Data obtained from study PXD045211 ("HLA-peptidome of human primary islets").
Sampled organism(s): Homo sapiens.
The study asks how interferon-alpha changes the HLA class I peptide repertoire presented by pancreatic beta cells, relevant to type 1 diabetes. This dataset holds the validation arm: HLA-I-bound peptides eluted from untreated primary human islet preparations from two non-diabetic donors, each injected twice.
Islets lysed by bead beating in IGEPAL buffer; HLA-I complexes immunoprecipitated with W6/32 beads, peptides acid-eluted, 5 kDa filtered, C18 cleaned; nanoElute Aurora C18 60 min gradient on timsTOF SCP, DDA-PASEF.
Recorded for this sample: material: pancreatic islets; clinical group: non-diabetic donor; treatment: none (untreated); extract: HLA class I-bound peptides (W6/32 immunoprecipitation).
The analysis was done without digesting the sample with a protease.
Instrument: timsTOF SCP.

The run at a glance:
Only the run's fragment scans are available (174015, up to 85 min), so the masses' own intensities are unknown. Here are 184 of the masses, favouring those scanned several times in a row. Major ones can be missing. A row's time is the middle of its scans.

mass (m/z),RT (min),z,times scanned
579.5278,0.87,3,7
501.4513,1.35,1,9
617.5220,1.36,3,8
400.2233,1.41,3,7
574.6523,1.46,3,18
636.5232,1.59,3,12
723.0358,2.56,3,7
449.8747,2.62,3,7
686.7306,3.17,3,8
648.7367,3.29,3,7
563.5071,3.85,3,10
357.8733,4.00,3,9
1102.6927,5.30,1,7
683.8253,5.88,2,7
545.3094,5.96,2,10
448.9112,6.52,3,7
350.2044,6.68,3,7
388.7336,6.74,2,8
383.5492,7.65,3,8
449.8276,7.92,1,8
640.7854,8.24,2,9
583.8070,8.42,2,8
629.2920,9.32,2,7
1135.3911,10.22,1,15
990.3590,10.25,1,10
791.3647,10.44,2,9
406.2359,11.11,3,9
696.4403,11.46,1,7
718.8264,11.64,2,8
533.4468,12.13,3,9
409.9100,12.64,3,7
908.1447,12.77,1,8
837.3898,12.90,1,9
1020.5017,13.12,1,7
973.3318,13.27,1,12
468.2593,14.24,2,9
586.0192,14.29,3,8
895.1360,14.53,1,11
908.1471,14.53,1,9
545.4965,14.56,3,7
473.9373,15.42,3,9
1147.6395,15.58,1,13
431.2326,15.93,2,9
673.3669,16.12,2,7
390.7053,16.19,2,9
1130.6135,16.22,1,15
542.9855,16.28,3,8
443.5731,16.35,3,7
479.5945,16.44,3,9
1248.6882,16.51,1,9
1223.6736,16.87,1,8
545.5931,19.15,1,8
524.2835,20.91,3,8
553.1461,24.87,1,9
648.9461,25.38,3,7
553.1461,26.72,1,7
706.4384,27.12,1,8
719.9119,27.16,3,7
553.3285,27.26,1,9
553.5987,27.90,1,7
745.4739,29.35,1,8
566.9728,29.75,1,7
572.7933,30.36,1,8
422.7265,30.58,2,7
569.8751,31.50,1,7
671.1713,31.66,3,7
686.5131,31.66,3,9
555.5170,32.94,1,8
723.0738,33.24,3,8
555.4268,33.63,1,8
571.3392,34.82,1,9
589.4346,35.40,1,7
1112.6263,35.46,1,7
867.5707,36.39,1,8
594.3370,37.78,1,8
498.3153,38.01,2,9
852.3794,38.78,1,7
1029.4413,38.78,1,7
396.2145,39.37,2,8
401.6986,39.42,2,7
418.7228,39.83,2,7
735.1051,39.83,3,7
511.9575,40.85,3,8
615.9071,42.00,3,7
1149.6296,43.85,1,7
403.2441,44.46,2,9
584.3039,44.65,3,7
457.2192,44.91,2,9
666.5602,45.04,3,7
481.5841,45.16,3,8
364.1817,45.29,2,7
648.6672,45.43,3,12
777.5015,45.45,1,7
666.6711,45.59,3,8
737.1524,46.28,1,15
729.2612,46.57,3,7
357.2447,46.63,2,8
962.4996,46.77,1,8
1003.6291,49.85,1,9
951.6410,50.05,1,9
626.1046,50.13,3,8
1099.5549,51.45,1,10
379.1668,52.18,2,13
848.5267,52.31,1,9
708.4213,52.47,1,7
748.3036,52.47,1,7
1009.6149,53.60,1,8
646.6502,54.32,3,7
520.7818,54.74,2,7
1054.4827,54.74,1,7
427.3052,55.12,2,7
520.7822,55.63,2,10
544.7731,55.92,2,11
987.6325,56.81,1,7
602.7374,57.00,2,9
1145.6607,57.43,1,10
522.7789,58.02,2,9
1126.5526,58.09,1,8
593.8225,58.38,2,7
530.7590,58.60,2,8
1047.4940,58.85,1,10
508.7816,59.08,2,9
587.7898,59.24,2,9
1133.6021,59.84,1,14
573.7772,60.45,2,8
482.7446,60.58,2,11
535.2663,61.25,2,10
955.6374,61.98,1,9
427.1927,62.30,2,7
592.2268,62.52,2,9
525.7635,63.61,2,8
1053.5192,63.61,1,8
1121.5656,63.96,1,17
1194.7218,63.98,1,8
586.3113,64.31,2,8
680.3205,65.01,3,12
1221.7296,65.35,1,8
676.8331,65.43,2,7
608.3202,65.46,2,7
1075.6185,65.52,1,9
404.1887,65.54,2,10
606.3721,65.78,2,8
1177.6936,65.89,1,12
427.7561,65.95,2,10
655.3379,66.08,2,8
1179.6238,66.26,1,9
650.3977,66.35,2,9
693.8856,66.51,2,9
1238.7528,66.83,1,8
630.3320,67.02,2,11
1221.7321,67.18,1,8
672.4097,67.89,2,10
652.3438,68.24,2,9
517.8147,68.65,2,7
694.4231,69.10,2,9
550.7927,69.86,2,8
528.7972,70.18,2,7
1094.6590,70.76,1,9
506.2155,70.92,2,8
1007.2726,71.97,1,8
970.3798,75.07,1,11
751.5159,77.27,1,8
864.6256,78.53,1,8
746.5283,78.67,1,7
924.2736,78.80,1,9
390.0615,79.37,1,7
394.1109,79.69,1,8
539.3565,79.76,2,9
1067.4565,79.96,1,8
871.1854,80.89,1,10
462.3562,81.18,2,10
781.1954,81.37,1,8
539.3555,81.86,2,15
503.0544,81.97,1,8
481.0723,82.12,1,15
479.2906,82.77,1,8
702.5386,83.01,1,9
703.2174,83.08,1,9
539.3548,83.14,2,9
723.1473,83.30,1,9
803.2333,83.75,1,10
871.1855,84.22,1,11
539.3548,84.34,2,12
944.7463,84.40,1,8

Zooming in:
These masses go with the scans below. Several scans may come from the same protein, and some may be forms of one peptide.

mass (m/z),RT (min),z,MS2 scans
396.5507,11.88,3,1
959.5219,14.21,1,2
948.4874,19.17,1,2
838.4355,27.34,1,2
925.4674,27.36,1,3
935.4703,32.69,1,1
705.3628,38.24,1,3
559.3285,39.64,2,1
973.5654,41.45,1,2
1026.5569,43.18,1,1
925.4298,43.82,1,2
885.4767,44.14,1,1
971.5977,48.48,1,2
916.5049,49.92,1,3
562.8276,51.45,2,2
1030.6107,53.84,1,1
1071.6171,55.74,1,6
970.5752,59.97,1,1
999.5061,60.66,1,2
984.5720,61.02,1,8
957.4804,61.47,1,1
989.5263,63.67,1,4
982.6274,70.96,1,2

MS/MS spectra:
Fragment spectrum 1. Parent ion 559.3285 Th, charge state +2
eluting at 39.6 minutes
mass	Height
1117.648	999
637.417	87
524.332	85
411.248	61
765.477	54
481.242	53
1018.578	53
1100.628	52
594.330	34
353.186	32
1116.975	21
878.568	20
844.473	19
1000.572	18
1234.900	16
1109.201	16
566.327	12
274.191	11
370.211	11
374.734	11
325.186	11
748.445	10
Leading candidate: [-17.0265]-QQLQIIHRV - almost certain, 99%
Source protein: U7 snRNA-associated Sm-like protein LSm10 (LSM10, Q969L4)
Peak annotations:
274.191  y2
325.186  a3
353.186  b3
370.211  int(QLQ)
374.734  y6-NH3(2+)
411.248  y3
481.242  b4
524.332  y4
566.327  a5
594.330  b5
637.417  y5
748.445  y6-NH3
765.477  y6
844.473  b7
878.568  y7
1000.572  b8
1117.648  p

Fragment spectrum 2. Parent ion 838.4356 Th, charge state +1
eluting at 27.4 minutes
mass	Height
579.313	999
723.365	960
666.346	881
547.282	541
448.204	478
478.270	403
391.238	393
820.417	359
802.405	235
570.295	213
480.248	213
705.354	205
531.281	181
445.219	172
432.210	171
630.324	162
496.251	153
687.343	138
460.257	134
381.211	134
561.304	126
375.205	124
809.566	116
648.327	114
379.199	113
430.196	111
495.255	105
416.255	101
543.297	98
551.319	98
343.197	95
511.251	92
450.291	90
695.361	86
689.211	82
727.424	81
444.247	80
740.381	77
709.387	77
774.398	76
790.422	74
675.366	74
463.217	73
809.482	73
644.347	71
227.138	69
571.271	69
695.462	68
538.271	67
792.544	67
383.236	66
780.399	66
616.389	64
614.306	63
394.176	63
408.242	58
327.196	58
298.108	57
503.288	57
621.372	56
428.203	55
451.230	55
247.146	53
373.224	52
Leading candidate: YKVSTSGP - almost certain, 99%
Source protein: Keratin, type II cytoskeletal 8 (KRT8, P05787) (or a close relative)
Peak annotations:
391.238  b3
416.255  int(KVST)
430.196  y5-H2O
448.204  y5
460.257  b4-H2O
478.270  b4
547.282  y6
551.319  a5
561.304  b5-H2O
579.313  b5
648.327  b6-H2O
666.346  b6
675.366  y7
705.354  b7-H2O
723.365  b7
820.417  p-H2O

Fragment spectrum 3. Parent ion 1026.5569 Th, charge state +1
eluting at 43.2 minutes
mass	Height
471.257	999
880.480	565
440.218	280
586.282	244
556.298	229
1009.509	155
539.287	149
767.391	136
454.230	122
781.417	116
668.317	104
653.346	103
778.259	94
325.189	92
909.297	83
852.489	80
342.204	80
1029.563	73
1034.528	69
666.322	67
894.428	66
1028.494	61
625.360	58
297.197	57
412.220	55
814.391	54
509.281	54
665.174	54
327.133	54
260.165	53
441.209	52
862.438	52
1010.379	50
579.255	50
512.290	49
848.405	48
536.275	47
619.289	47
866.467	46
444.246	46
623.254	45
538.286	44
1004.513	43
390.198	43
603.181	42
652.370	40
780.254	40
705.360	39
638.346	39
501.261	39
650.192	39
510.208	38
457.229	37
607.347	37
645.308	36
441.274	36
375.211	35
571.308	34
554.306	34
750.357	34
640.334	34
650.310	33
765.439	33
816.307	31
Leading candidate: VLEVDPNIQ - almost certain, 99%
Source protein: Keratin, type II cytoskeletal 8 (KRT8, P05787) (or a close relative)
Peak annotations:
260.165  y2
325.189  int(PNI)
327.133  int(DPN)
342.204  b3
440.218  int(DPNI)
441.274  b4
454.230  y4-NH3
457.229  int(LEVD)
471.257  y4
538.286  b5-H2O
556.298  b5
586.282  y5
625.360  a6
653.346  b6
668.317  y6-NH3
750.357  b7-NH3
767.391  b7
814.391  y7
852.489  a8
880.480  b8
1009.509  p-NH3

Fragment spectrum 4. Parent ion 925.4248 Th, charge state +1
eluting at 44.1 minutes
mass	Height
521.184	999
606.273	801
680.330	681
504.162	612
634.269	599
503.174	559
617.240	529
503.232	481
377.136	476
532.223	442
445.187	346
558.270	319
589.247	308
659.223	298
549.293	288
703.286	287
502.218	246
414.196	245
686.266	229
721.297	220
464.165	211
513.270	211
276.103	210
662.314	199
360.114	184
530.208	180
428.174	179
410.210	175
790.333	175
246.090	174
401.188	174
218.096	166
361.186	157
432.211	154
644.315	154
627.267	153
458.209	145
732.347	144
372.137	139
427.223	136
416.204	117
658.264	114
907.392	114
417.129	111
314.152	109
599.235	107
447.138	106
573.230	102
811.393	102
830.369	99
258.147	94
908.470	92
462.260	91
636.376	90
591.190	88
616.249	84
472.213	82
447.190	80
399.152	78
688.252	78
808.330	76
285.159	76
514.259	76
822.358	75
Leading candidate: NMMSGISSV - almost certain, 99%
Source protein: Casein kinase II subunit alpha (CSNK2A1, P68400)
Peak annotations:
218.096  a2
246.090  b2
258.147  int(SGI)
276.103  int(MSG)
377.136  b3
447.138  b4-NH3
462.260  y5
464.165  b4
503.174  b5-H2O
504.162  b5-NH3
521.184  b5
549.293  y6
606.273  a6
616.249  b6-H2O
617.240  b6-NH3
634.269  b6
662.314  y7-H2O
680.330  y7
703.286  b7-H2O
721.297  b7
790.333  b8-H2O
808.330  b8
811.393  y8
907.392  p-H2O

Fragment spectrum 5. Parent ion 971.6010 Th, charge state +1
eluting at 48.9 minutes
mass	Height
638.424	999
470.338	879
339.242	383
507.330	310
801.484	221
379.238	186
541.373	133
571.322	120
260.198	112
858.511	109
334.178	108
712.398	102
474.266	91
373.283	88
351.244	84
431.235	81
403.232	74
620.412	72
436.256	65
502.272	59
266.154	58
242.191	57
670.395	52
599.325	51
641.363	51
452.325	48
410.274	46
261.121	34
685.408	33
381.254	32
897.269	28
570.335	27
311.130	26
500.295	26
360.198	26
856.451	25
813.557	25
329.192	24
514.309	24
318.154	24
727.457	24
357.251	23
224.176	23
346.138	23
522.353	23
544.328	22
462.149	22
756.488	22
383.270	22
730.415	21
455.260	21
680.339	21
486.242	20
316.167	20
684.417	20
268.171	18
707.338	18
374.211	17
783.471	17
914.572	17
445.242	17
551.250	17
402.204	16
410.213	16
Leading candidate: GLYPAPLKI - almost certain, 99%
Source protein: Trifunctional enzyme subunit alpha, mitochondrial (HADHA, P40939)
Peak annotations:
242.191  y2-H2O
260.198  y2
261.121  int(YP)
266.154  int(PAP)
334.178  b3
339.242  int(PLK)
373.283  y3
374.211  int(LYP)
379.238  int(PAPL)
403.232  a4
410.274  int(APLK)
431.235  b4
445.242  int(LYPA)
452.325  y4-H2O
470.338  y4
474.266  a5
502.272  b5
507.330  int(PAPLK)
541.373  y5
571.322  a6
599.325  b6
638.424  y6
684.417  a7
712.398  b7
801.484  y7
914.572  y8

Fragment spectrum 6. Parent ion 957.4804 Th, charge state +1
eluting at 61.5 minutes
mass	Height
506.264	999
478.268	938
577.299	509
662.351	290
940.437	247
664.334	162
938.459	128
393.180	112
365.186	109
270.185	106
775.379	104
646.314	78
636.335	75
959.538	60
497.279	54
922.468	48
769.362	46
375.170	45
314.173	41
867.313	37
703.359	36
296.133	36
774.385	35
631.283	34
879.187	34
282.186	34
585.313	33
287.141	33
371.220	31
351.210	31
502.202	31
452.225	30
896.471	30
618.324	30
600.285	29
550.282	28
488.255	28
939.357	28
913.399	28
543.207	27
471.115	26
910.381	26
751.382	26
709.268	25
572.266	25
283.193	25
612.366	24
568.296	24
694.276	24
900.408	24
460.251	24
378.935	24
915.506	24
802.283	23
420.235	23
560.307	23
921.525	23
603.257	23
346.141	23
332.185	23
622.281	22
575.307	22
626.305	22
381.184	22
Leading candidate: [-17.0265]-QPSPLASQF - almost certain, 99%
Source protein: UBX domain-containing protein 6 (UBXN6, Q9BZV1)
Peak annotations:
282.186  int(PLA)
287.141  int(ASQ)
296.133  b3
365.186  a4
375.170  b4-H2O
381.184  y3
393.180  b4
452.225  y4
478.268  a5
488.255  b5-H2O
497.279  int(PLASQ)
506.264  b5
577.299  b6
636.335  a7
646.314  b7-H2O
662.351  y6
664.334  b7
774.385  b8-H2O
775.379  b8-NH3
940.437  p-NH3

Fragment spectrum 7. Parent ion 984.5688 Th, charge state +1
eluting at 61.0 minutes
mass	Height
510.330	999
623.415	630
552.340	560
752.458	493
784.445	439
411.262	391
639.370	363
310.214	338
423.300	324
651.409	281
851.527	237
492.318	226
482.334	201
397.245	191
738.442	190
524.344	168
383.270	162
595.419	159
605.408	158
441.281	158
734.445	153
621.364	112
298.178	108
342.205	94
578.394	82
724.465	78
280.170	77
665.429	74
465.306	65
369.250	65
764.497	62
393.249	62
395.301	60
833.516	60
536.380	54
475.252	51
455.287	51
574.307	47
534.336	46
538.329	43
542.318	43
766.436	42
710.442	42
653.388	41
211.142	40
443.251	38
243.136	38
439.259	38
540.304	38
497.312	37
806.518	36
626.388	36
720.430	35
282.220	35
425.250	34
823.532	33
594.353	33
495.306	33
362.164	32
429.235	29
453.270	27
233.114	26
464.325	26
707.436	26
Leading candidate: LSPLVLEVD - almost certain, 99%
Source protein: Keratin, type II cytoskeletal 8 (KRT8, P05787) (or a close relative)
Peak annotations:
211.142  int(PL)
233.114  y2
243.136  int(LE)
298.178  b3
310.214  int(PLV)
342.205  int(VLE)
383.270  a4
393.249  b4-H2O
397.245  int(SPLV)
411.262  b4
423.300  int(PLVL)
455.287  int(LVLE)
482.334  a5
492.318  b5-H2O
510.330  b5
552.340  int(PLVLE)
574.307  y5
595.419  a6
605.408  b6-H2O
623.415  b6
651.409  int(PLVLEV)
724.465  a7
734.445  b7-H2O
752.458  b7
766.436  y7-H2O
784.445  y7
823.532  a8
833.516  b8-H2O
851.527  b8

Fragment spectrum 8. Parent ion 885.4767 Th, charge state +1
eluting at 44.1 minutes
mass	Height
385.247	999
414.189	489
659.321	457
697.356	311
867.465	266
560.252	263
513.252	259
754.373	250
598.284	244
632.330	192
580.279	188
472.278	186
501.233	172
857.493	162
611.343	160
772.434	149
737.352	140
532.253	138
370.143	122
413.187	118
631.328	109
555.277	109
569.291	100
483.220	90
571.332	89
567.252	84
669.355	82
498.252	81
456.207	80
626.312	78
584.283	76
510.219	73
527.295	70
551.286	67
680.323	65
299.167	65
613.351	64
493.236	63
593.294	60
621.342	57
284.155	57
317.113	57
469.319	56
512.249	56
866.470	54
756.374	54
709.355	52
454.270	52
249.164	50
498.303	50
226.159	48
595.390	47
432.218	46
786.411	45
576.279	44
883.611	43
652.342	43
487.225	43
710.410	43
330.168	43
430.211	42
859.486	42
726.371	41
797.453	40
Leading candidate: ALNDSPVGL - almost certain, 99%
Source protein: Epoxide hydrolase 1 (EPHX1, P07099)
Peak annotations:
299.167  b3
317.113  int(NDS)
385.247  y4
414.189  b4
454.270  y5-H2O
472.278  y5
483.220  b5-H2O
501.233  b5
569.291  y6-H2O
580.279  b6-H2O
598.284  b6
669.355  a7
680.323  b7-NH3
697.356  b7
726.371  a8
737.352  b8-NH3
754.373  b8
867.465  p-H2O

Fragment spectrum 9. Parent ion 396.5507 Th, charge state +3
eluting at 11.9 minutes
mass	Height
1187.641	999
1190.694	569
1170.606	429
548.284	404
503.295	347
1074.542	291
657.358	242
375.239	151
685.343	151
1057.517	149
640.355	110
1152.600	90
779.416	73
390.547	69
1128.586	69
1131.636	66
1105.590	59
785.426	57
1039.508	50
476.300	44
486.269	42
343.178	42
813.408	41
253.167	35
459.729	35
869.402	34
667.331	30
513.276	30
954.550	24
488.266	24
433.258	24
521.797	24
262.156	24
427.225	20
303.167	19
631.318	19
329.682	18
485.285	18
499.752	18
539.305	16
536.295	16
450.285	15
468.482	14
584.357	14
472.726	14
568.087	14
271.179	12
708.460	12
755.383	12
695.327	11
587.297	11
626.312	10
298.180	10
Leading candidate: LRYDHQSRL - almost certain, 99%
Source protein: Casein kinase II subunit alpha (CSNK2A1, P68400) (or a close relative)
Peak annotations:
253.167  b2-NH3
271.179  y2-NH3
343.178  b5(2+)
375.239  y3
390.547  p-H2O(3+)
433.258  b3
459.729  y7(2+)
485.285  y4-H2O
486.269  y4-NH3
503.295  y4
548.284  b4
640.355  y5
657.358  a5
667.331  b5-H2O
685.343  b5
755.383  y6
813.408  b6
1039.508  b8-NH3
1057.517  y8-NH3
1074.542  y8
1187.641  p

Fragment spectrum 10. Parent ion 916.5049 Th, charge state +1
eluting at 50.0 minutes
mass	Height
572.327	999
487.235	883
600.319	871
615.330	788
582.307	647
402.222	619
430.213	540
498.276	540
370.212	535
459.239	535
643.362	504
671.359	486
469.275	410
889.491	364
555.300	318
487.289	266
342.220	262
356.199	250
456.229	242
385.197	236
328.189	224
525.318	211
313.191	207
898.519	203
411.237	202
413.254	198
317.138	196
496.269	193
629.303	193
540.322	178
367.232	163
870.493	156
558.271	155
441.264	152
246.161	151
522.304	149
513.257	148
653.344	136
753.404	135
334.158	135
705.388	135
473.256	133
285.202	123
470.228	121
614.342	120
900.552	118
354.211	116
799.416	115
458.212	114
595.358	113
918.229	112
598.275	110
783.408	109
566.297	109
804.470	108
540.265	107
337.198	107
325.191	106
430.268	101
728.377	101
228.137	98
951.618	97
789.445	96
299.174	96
Leading candidate: GLMGAGIAQV - almost certain, 99%
Source protein: Trifunctional enzyme subunit alpha, mitochondrial (HADHA, P40939) (or a close relative)
Peak annotations:
228.137  y2-H2O
299.174  y3-H2O
313.191  int(IAQ)
370.212  int(GIAQ)
402.222  a5
430.213  b5
430.268  y4
459.239  a6
487.235  b6
487.289  y5
572.327  a7
582.307  b7-H2O
600.319  b7
643.362  a8
653.344  b8-H2O
671.359  b8
799.416  b9

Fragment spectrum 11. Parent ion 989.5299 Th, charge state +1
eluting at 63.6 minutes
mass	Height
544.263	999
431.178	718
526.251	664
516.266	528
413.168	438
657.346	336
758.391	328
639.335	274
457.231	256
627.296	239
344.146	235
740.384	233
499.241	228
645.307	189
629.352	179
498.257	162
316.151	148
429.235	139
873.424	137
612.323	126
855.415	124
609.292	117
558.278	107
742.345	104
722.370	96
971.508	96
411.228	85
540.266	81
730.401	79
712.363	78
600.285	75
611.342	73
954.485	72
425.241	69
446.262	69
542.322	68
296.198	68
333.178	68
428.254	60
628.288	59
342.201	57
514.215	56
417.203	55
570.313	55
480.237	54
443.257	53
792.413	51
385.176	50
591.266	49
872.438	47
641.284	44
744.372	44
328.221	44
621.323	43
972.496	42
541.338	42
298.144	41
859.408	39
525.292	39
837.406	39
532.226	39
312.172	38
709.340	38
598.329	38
Leading candidate: SLDDLLTNV - almost certain, 99%
Source protein: Epoxide hydrolase 1 (EPHX1, P07099)
Peak annotations:
316.151  b3
328.221  int(LLT)
333.178  y3
342.201  int(DLL)
344.146  int(LDD)
413.168  b4-H2O
428.254  y4-H2O
429.235  y4-NH3
431.178  b4
443.257  int(DLLT)
446.262  y4
457.231  int(LDDL)
516.266  a5
526.251  b5-H2O
541.338  y5-H2O
542.322  y5-NH3
544.263  b5
629.352  a6
639.335  b6-H2O
657.346  b6
730.401  a7
740.384  b7-H2O
758.391  b7
855.415  b8-NH3
872.438  b8
971.508  p-H2O
972.496  p-NH3

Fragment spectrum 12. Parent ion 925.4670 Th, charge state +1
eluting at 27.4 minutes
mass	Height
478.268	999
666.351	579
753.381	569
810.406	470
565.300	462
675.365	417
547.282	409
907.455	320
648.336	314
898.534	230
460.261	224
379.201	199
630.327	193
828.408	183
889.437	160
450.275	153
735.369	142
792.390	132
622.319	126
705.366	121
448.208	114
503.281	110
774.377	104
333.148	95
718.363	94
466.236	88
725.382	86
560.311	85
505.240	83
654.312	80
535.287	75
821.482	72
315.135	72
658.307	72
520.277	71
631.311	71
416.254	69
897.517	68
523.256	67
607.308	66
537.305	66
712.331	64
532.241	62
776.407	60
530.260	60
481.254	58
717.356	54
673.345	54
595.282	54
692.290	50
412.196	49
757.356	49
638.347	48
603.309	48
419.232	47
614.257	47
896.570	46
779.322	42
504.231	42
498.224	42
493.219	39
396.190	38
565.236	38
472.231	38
Compared with scan 2, the neutral mass is about 87.03 Da heavier. Shared peaks include that scan's y5, y6 and y7. Shifted by that mass: that scan's b3 to 478.268 (b4 here), b4 to 565.300 (b5 here), b5 to 666.351 (b6 here), b6 to 753.381 (b7 here), b7 to 810.406 (b8 here).
Leading candidate: SYKVSTSGP - almost certain, 99%
Source protein: Keratin, type II cytoskeletal 8 (KRT8, P05787) (or a close relative)
Peak annotations:
333.148  int(STSG)
379.201  b3
416.254  int(KVST)
448.208  y5
450.275  a4
460.261  b4-H2O
478.268  b4
537.305  a5
547.282  y6
565.300  b5
638.347  a6
648.336  b6-H2O
666.351  b6
675.365  y7
725.382  a7
735.369  b7-H2O
753.381  b7
792.390  b8-H2O
810.406  b8
907.455  p-H2O

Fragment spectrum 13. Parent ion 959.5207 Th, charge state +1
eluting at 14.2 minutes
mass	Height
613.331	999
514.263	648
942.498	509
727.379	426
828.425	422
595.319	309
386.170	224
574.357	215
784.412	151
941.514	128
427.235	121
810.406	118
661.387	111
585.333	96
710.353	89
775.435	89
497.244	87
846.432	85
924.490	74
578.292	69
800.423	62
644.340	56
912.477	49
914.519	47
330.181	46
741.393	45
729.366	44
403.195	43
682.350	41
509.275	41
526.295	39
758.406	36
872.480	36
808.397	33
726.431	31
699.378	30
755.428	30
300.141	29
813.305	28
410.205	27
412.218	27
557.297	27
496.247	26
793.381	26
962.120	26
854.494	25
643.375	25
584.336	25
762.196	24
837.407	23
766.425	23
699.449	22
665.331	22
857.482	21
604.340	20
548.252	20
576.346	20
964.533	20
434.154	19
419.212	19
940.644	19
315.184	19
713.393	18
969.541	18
Leading candidate: SPNSKVNTL - almost certain, 99%
Source protein: Trifunctional enzyme subunit alpha, mitochondrial (HADHA, P40939)
Peak annotations:
330.181  int(NSK)
386.170  b4
427.235  int(PNSK)
496.247  b5-H2O
497.244  b5-NH3
514.263  b5
526.295  int(PNSKV)
574.357  y5
585.333  a6
595.319  b6-H2O
613.331  b6
643.375  y6-H2O
661.387  y6
699.378  a7
710.353  b7-NH3
727.379  b7
758.406  y7-NH3
775.435  y7
800.423  a8
810.406  b8-H2O
828.425  b8
872.480  y8
941.514  p-H2O
942.498  p-NH3

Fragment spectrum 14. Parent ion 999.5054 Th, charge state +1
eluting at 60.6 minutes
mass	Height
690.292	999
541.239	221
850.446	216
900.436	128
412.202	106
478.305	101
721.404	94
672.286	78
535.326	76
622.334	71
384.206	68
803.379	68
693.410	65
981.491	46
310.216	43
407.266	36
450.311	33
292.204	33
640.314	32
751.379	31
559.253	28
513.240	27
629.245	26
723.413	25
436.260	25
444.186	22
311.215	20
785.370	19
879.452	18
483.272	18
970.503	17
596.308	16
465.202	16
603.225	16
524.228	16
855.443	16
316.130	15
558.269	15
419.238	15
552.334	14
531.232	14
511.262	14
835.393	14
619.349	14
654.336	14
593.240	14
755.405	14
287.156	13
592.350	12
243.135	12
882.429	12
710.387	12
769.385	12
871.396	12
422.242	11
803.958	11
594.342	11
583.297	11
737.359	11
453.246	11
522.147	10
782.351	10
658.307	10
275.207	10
Leading candidate: VPLPAGWEM - almost certain, 99%
Source protein: Transcriptional coactivator YAP1 (YAP1, P46937)
Peak annotations:
310.216  b3
311.215  b3 M+1
316.130  int(WE)
407.266  b4
412.202  int(PAGW)
436.260  int(PLPAG)
444.186  int(AGWE)
450.311  a5
478.305  b5
535.326  b6
541.239  int(PAGWE)
593.240  y5
622.334  int(PLPAGW)
672.286  y6-H2O
690.292  y6
693.410  a7
721.404  b7
785.370  y7-H2O
803.379  y7
850.446  b8
882.429  y8-H2O
900.436  y8
981.491  p-H2O

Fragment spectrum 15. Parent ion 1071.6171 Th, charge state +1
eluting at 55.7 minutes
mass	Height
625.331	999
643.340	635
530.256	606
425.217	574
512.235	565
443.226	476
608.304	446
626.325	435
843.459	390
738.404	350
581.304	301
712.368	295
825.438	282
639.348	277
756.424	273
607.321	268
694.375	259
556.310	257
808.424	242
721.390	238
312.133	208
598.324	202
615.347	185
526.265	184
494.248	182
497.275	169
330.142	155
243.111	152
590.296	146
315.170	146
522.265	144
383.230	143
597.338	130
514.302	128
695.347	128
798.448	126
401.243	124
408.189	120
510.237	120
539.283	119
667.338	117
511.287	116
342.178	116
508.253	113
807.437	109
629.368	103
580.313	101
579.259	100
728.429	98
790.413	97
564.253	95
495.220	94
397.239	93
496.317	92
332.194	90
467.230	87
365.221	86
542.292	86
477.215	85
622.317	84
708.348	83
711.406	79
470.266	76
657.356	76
Leading candidate: TVNQSLLSPL - almost certain, 99%
Source protein: Keratin, type II cytoskeletal 8 (KRT8, P05787) (or a close relative)
Peak annotations:
312.133  int(NQS-H2O)
315.170  b3
330.142  int(NQS)
342.178  int(VNQ)
401.243  int(SLLS)
443.226  b4
512.235  b5-H2O
530.256  b5
615.347  a6
625.331  b6-H2O
626.325  b6-NH3
643.340  b6
728.429  a7
738.404  b7-H2O
756.424  b7
825.438  b8-H2O
843.459  b8

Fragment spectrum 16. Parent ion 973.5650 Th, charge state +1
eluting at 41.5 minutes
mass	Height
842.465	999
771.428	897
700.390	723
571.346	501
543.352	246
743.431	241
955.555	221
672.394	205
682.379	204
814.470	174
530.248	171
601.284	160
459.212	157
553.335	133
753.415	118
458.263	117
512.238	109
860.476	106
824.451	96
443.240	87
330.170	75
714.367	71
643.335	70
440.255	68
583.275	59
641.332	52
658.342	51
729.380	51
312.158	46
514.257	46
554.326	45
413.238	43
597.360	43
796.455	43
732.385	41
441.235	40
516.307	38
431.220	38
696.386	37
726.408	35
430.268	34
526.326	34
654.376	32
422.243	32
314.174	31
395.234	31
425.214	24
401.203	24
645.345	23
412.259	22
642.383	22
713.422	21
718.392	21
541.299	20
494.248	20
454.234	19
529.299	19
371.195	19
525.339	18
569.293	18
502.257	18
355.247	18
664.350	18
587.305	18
Leading candidate: KLSELEAAL - almost certain, 99%
Source protein: Keratin, type II cytoskeletal 8 (KRT8, P05787) (or a close relative)
Peak annotations:
312.158  int(LSE-H2O)
314.174  int(LEA)
330.170  int(LSE)
430.268  a4
440.255  b4-H2O
441.235  b4-NH3
458.263  b4
459.212  int(SELE)
516.307  y5
543.352  a5
553.335  b5-H2O
554.326  b5-NH3
571.346  b5
645.345  y6
672.394  a6
682.379  b6-H2O
700.390  b6
714.367  y7-H2O
732.385  y7
743.431  a7
753.415  b7-H2O
771.428  b7
814.470  a8
824.451  b8-H2O
842.465  b8
955.555  p-H2O

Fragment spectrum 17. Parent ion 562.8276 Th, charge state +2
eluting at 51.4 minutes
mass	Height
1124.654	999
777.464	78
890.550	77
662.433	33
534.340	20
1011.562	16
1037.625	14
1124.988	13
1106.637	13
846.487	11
Leading candidate: SFIDKVRFL - almost certain, 99%
Source protein: Keratin, type II cytoskeletal 8 (KRT8, P05787) (or a close relative)
Peak annotations:
534.340  y4
662.433  y5
777.464  y6
846.487  b7
890.550  y7
1037.625  y8
1124.654  p

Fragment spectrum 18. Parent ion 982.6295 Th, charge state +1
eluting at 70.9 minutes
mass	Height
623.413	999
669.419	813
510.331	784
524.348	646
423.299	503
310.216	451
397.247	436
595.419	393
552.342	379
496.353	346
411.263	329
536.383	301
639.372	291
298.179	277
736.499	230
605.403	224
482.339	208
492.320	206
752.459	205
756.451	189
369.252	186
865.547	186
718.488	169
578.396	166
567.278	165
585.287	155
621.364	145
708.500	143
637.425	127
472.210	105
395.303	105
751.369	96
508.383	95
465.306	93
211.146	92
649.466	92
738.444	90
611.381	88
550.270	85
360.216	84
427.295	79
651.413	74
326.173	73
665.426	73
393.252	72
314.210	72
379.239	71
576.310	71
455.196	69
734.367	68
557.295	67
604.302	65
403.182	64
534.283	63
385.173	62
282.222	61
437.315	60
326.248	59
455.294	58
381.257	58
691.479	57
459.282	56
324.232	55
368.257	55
Leading candidate: LLSPLVLEV - almost certain, 99%
Source protein: Keratin, type II cytoskeletal 8 (KRT8, P05787) (or a close relative)
Peak annotations:
298.179  int(LSP)
310.216  int(PLV)
314.210  b3
326.248  int(LVL)
360.216  y3
393.252  b4-H2O
397.247  int(SPLV)
411.263  b4
423.299  int(PLVL)
455.294  int(LVLE)
459.282  y4
496.353  a5
524.348  b5
552.342  int(PLVLE)
595.419  a6
605.403  b6-H2O
623.413  b6
651.413  y6-H2O
669.419  y6
708.500  a7
718.488  b7-H2O
736.499  b7
738.444  y7-H2O
756.451  y7
865.547  b8

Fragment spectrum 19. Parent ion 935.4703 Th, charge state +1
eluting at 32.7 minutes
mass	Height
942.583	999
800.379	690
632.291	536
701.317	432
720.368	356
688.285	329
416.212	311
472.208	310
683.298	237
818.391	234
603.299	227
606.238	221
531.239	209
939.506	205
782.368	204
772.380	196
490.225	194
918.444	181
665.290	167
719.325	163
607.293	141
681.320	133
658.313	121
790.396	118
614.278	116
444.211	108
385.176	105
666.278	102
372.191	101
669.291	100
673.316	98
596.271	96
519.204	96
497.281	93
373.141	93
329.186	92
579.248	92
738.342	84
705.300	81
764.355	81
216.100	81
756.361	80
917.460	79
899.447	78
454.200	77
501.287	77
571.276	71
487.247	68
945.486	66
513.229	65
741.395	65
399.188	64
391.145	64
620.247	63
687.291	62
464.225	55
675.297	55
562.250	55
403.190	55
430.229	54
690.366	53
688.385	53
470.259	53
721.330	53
Leading candidate: SQISDTSVV - almost certain, 99%
Source protein: Keratin, type II cytoskeletal 8 (KRT8, P05787) (or a close relative)
Peak annotations:
216.100  b2
329.186  b3
391.145  int(SDTS)
399.188  b4-NH3
403.190  int(DTSV)
416.212  b4
444.211  int(QISD)
513.229  b5-H2O
531.239  b5
607.293  y6
614.278  b6-H2O
632.291  b6
701.317  b7-H2O
719.325  b7
720.368  y7
790.396  a8
800.379  b8-H2O
818.391  b8
917.460  p-H2O
918.444  p-NH3

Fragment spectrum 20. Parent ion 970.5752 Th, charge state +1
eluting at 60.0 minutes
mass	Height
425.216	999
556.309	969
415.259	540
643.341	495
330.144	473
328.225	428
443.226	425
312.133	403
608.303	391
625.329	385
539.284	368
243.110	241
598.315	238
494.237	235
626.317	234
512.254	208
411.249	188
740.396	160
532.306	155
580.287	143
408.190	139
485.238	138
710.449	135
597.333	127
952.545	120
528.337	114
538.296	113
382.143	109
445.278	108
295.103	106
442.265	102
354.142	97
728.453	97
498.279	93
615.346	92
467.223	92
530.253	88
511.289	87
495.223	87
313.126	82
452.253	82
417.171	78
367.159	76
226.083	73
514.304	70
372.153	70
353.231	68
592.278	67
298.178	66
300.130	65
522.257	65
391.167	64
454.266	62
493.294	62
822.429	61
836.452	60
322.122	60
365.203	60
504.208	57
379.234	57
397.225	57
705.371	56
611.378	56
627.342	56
Leading candidate: NQSLLSPLV - almost certain, 99%
Source protein: Keratin, type II cytoskeletal 8 (KRT8, P05787) (or a close relative)
Peak annotations:
243.110  b2
298.178  int(LSP)
328.225  y3
330.144  b3
415.259  y4
425.216  b4-H2O
442.265  int(QSLL)
443.226  b4
528.337  y5
538.296  b5-H2O
539.284  b5-NH3
556.309  b5
615.346  a6
625.329  b6-H2O
626.317  b6-NH3
643.341  b6
710.449  y7-H2O
728.453  y7
740.396  b7
836.452  b8-NH3
952.545  p-H2O

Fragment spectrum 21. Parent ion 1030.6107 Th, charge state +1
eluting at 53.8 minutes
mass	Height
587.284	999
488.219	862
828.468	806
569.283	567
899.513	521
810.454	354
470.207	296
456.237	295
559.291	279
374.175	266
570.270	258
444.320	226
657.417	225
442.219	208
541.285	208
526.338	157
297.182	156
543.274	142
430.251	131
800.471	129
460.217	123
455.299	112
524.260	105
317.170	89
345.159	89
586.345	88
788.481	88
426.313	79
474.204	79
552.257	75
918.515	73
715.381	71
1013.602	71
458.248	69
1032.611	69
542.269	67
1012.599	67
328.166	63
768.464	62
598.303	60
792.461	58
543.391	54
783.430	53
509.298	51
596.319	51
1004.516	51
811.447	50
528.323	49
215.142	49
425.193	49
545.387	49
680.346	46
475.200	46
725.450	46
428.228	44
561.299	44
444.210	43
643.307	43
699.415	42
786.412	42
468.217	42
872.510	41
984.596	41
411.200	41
Leading candidate: ELMNVKLAL - almost certain, 99%
Source protein: Keratin, type II cytoskeletal 8 (KRT8, P05787) (or a close relative)
Peak annotations:
215.142  a2
345.159  int(MNV)
374.175  b3
426.313  y4-H2O
444.320  y4
455.299  int(NVKL)
458.248  int(LMNV)
460.217  a4
470.207  b4-H2O
488.219  b4
543.391  y5
559.291  a5
569.283  b5-H2O
570.270  b5-NH3
587.284  b5
657.417  y6
715.381  b6
788.481  y7
800.471  a7
810.454  b7-H2O
811.447  b7-NH3
828.468  b7
899.513  b8
1012.599  p-H2O
1013.602  p-H2O M+1

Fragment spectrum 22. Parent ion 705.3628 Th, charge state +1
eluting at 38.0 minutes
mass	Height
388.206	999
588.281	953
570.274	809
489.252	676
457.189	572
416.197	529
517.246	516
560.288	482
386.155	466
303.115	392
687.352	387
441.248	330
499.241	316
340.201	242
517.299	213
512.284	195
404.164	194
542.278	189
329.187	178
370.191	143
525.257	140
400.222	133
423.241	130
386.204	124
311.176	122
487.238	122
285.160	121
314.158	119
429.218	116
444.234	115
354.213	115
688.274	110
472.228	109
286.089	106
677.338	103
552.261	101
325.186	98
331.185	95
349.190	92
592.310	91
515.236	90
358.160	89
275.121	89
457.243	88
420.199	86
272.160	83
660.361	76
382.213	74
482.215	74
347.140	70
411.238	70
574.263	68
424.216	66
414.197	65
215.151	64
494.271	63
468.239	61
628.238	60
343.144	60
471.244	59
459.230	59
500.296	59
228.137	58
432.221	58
Leading candidate: GMGGITAV - highly likely, 95%
Source protein: Keratin, type II cytoskeletal 8 (KRT8, P05787) (or a close relative)
Peak annotations:
228.137  int(GGI)
272.160  y3-H2O
275.121  a4
303.115  b4
329.187  int(GGIT)
388.206  a5
416.197  b5
489.252  a6
499.241  b6-H2O
517.246  b6
517.299  y6
560.288  a7
570.274  b7-H2O
588.281  b7
687.352  p-H2O

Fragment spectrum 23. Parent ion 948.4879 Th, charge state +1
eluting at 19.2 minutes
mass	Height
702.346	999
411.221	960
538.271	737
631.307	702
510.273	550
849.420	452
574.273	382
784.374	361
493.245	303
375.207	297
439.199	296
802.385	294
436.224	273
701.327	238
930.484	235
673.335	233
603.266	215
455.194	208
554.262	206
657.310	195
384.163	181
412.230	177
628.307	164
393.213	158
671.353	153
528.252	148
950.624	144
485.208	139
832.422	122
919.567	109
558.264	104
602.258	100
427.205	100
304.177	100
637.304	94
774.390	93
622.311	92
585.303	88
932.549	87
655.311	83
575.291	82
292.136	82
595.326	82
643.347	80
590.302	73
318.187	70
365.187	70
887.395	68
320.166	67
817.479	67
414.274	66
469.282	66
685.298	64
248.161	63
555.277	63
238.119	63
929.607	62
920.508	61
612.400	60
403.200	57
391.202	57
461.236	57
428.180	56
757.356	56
Leading candidate: VFAGYYTK - almost certain, 99%
Source protein: Procollagen-lysine,2-oxoglutarate 5-dioxygenase 2 (PLOD2, O00469)
Peak annotations:
248.161  y2
318.187  b3
375.207  b4
393.213  y3-H2O
411.221  y3
412.230  y3 M+1
428.180  int(YYT)
439.199  int(FAGY)
455.194  int(AGYY)
485.208  int(GYYT)
510.273  a5
538.271  b5
574.273  y4
631.307  y5
673.335  a6
685.298  y6-NH3
701.327  b6
702.346  y6
774.390  a7
784.374  b7-H2O
802.385  b7
849.420  y7
930.484  p-H2O

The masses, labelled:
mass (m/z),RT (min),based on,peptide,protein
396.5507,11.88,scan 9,LRYDHQSRL,CSNK2A1 (or a close relative)
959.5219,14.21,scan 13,SPNSKVNTL,HADHA
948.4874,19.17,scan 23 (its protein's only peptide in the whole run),VFAGYYTK,PLOD2 (rests on one peptide)
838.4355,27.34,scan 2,YKVSTSGP,KRT8 (or a close relative)
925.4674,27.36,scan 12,SYKVSTSGP,KRT8 (or a close relative)
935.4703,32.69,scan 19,SQISDTSVV,KRT8 (or a close relative)
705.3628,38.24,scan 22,GMGGITAV,KRT8 (or a close relative)
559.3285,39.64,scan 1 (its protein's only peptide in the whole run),[-17.0265]-QQLQIIHRV,LSM10 (rests on one peptide)
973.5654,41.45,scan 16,KLSELEAAL,KRT8 (or a close relative)
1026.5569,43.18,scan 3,VLEVDPNIQ,KRT8 (or a close relative)
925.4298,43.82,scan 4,NMMSGISSV,CSNK2A1
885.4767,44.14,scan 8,ALNDSPVGL,EPHX1
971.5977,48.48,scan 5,GLYPAPLKI,HADHA
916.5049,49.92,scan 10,GLMGAGIAQV,HADHA (or a close relative)
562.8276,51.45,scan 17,SFIDKVRFL,KRT8 (or a close relative)
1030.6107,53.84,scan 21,ELMNVKLAL,KRT8 (or a close relative)
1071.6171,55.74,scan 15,TVNQSLLSPL,KRT8 (or a close relative)
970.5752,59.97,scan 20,NQSLLSPLV,KRT8 (or a close relative)
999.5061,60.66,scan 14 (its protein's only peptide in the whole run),VPLPAGWEM,YAP1 (rests on one peptide)
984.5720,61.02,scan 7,LSPLVLEVD,KRT8 (or a close relative)
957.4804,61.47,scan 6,[-17.0265]-QPSPLASQF,UBXN6
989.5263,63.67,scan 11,SLDDLLTNV,EPHX1
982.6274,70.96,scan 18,LLSPLVLEV,KRT8 (or a close relative)

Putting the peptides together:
- Scans 2, 3, 7, 12, 15, 16, 17, 18, 19, 20, 21 and 22: 12 peptides of Keratin, type II cytoskeletal 8 (KRT8, P05787). These scans cover residues 9-17, 59-85, 104-112, 237-245, 352-360 and 376-384 of its 483 residues. 3 of the peptides could also come from a close relative.
- Scans 4 and 9: 2 peptides of Casein kinase II subunit alpha (CSNK2A1, P68400). These scans cover residues 305-313 and 350-358 of its 391 residues. 1 of the peptides could also come from a close relative.
- Scans 5, 10 and 13: 3 peptides of Trifunctional enzyme subunit alpha, mitochondrial (HADHA, P40939). These scans cover residues 56-64, 296-304 and 370-379 of its 763 residues. 1 of the peptides could also come from a close relative.
- Scans 8 and 11: 2 peptides of Epoxide hydrolase 1 (EPHX1, P07099). These scans cover residues 313-321 and 350-358 of its 455 residues.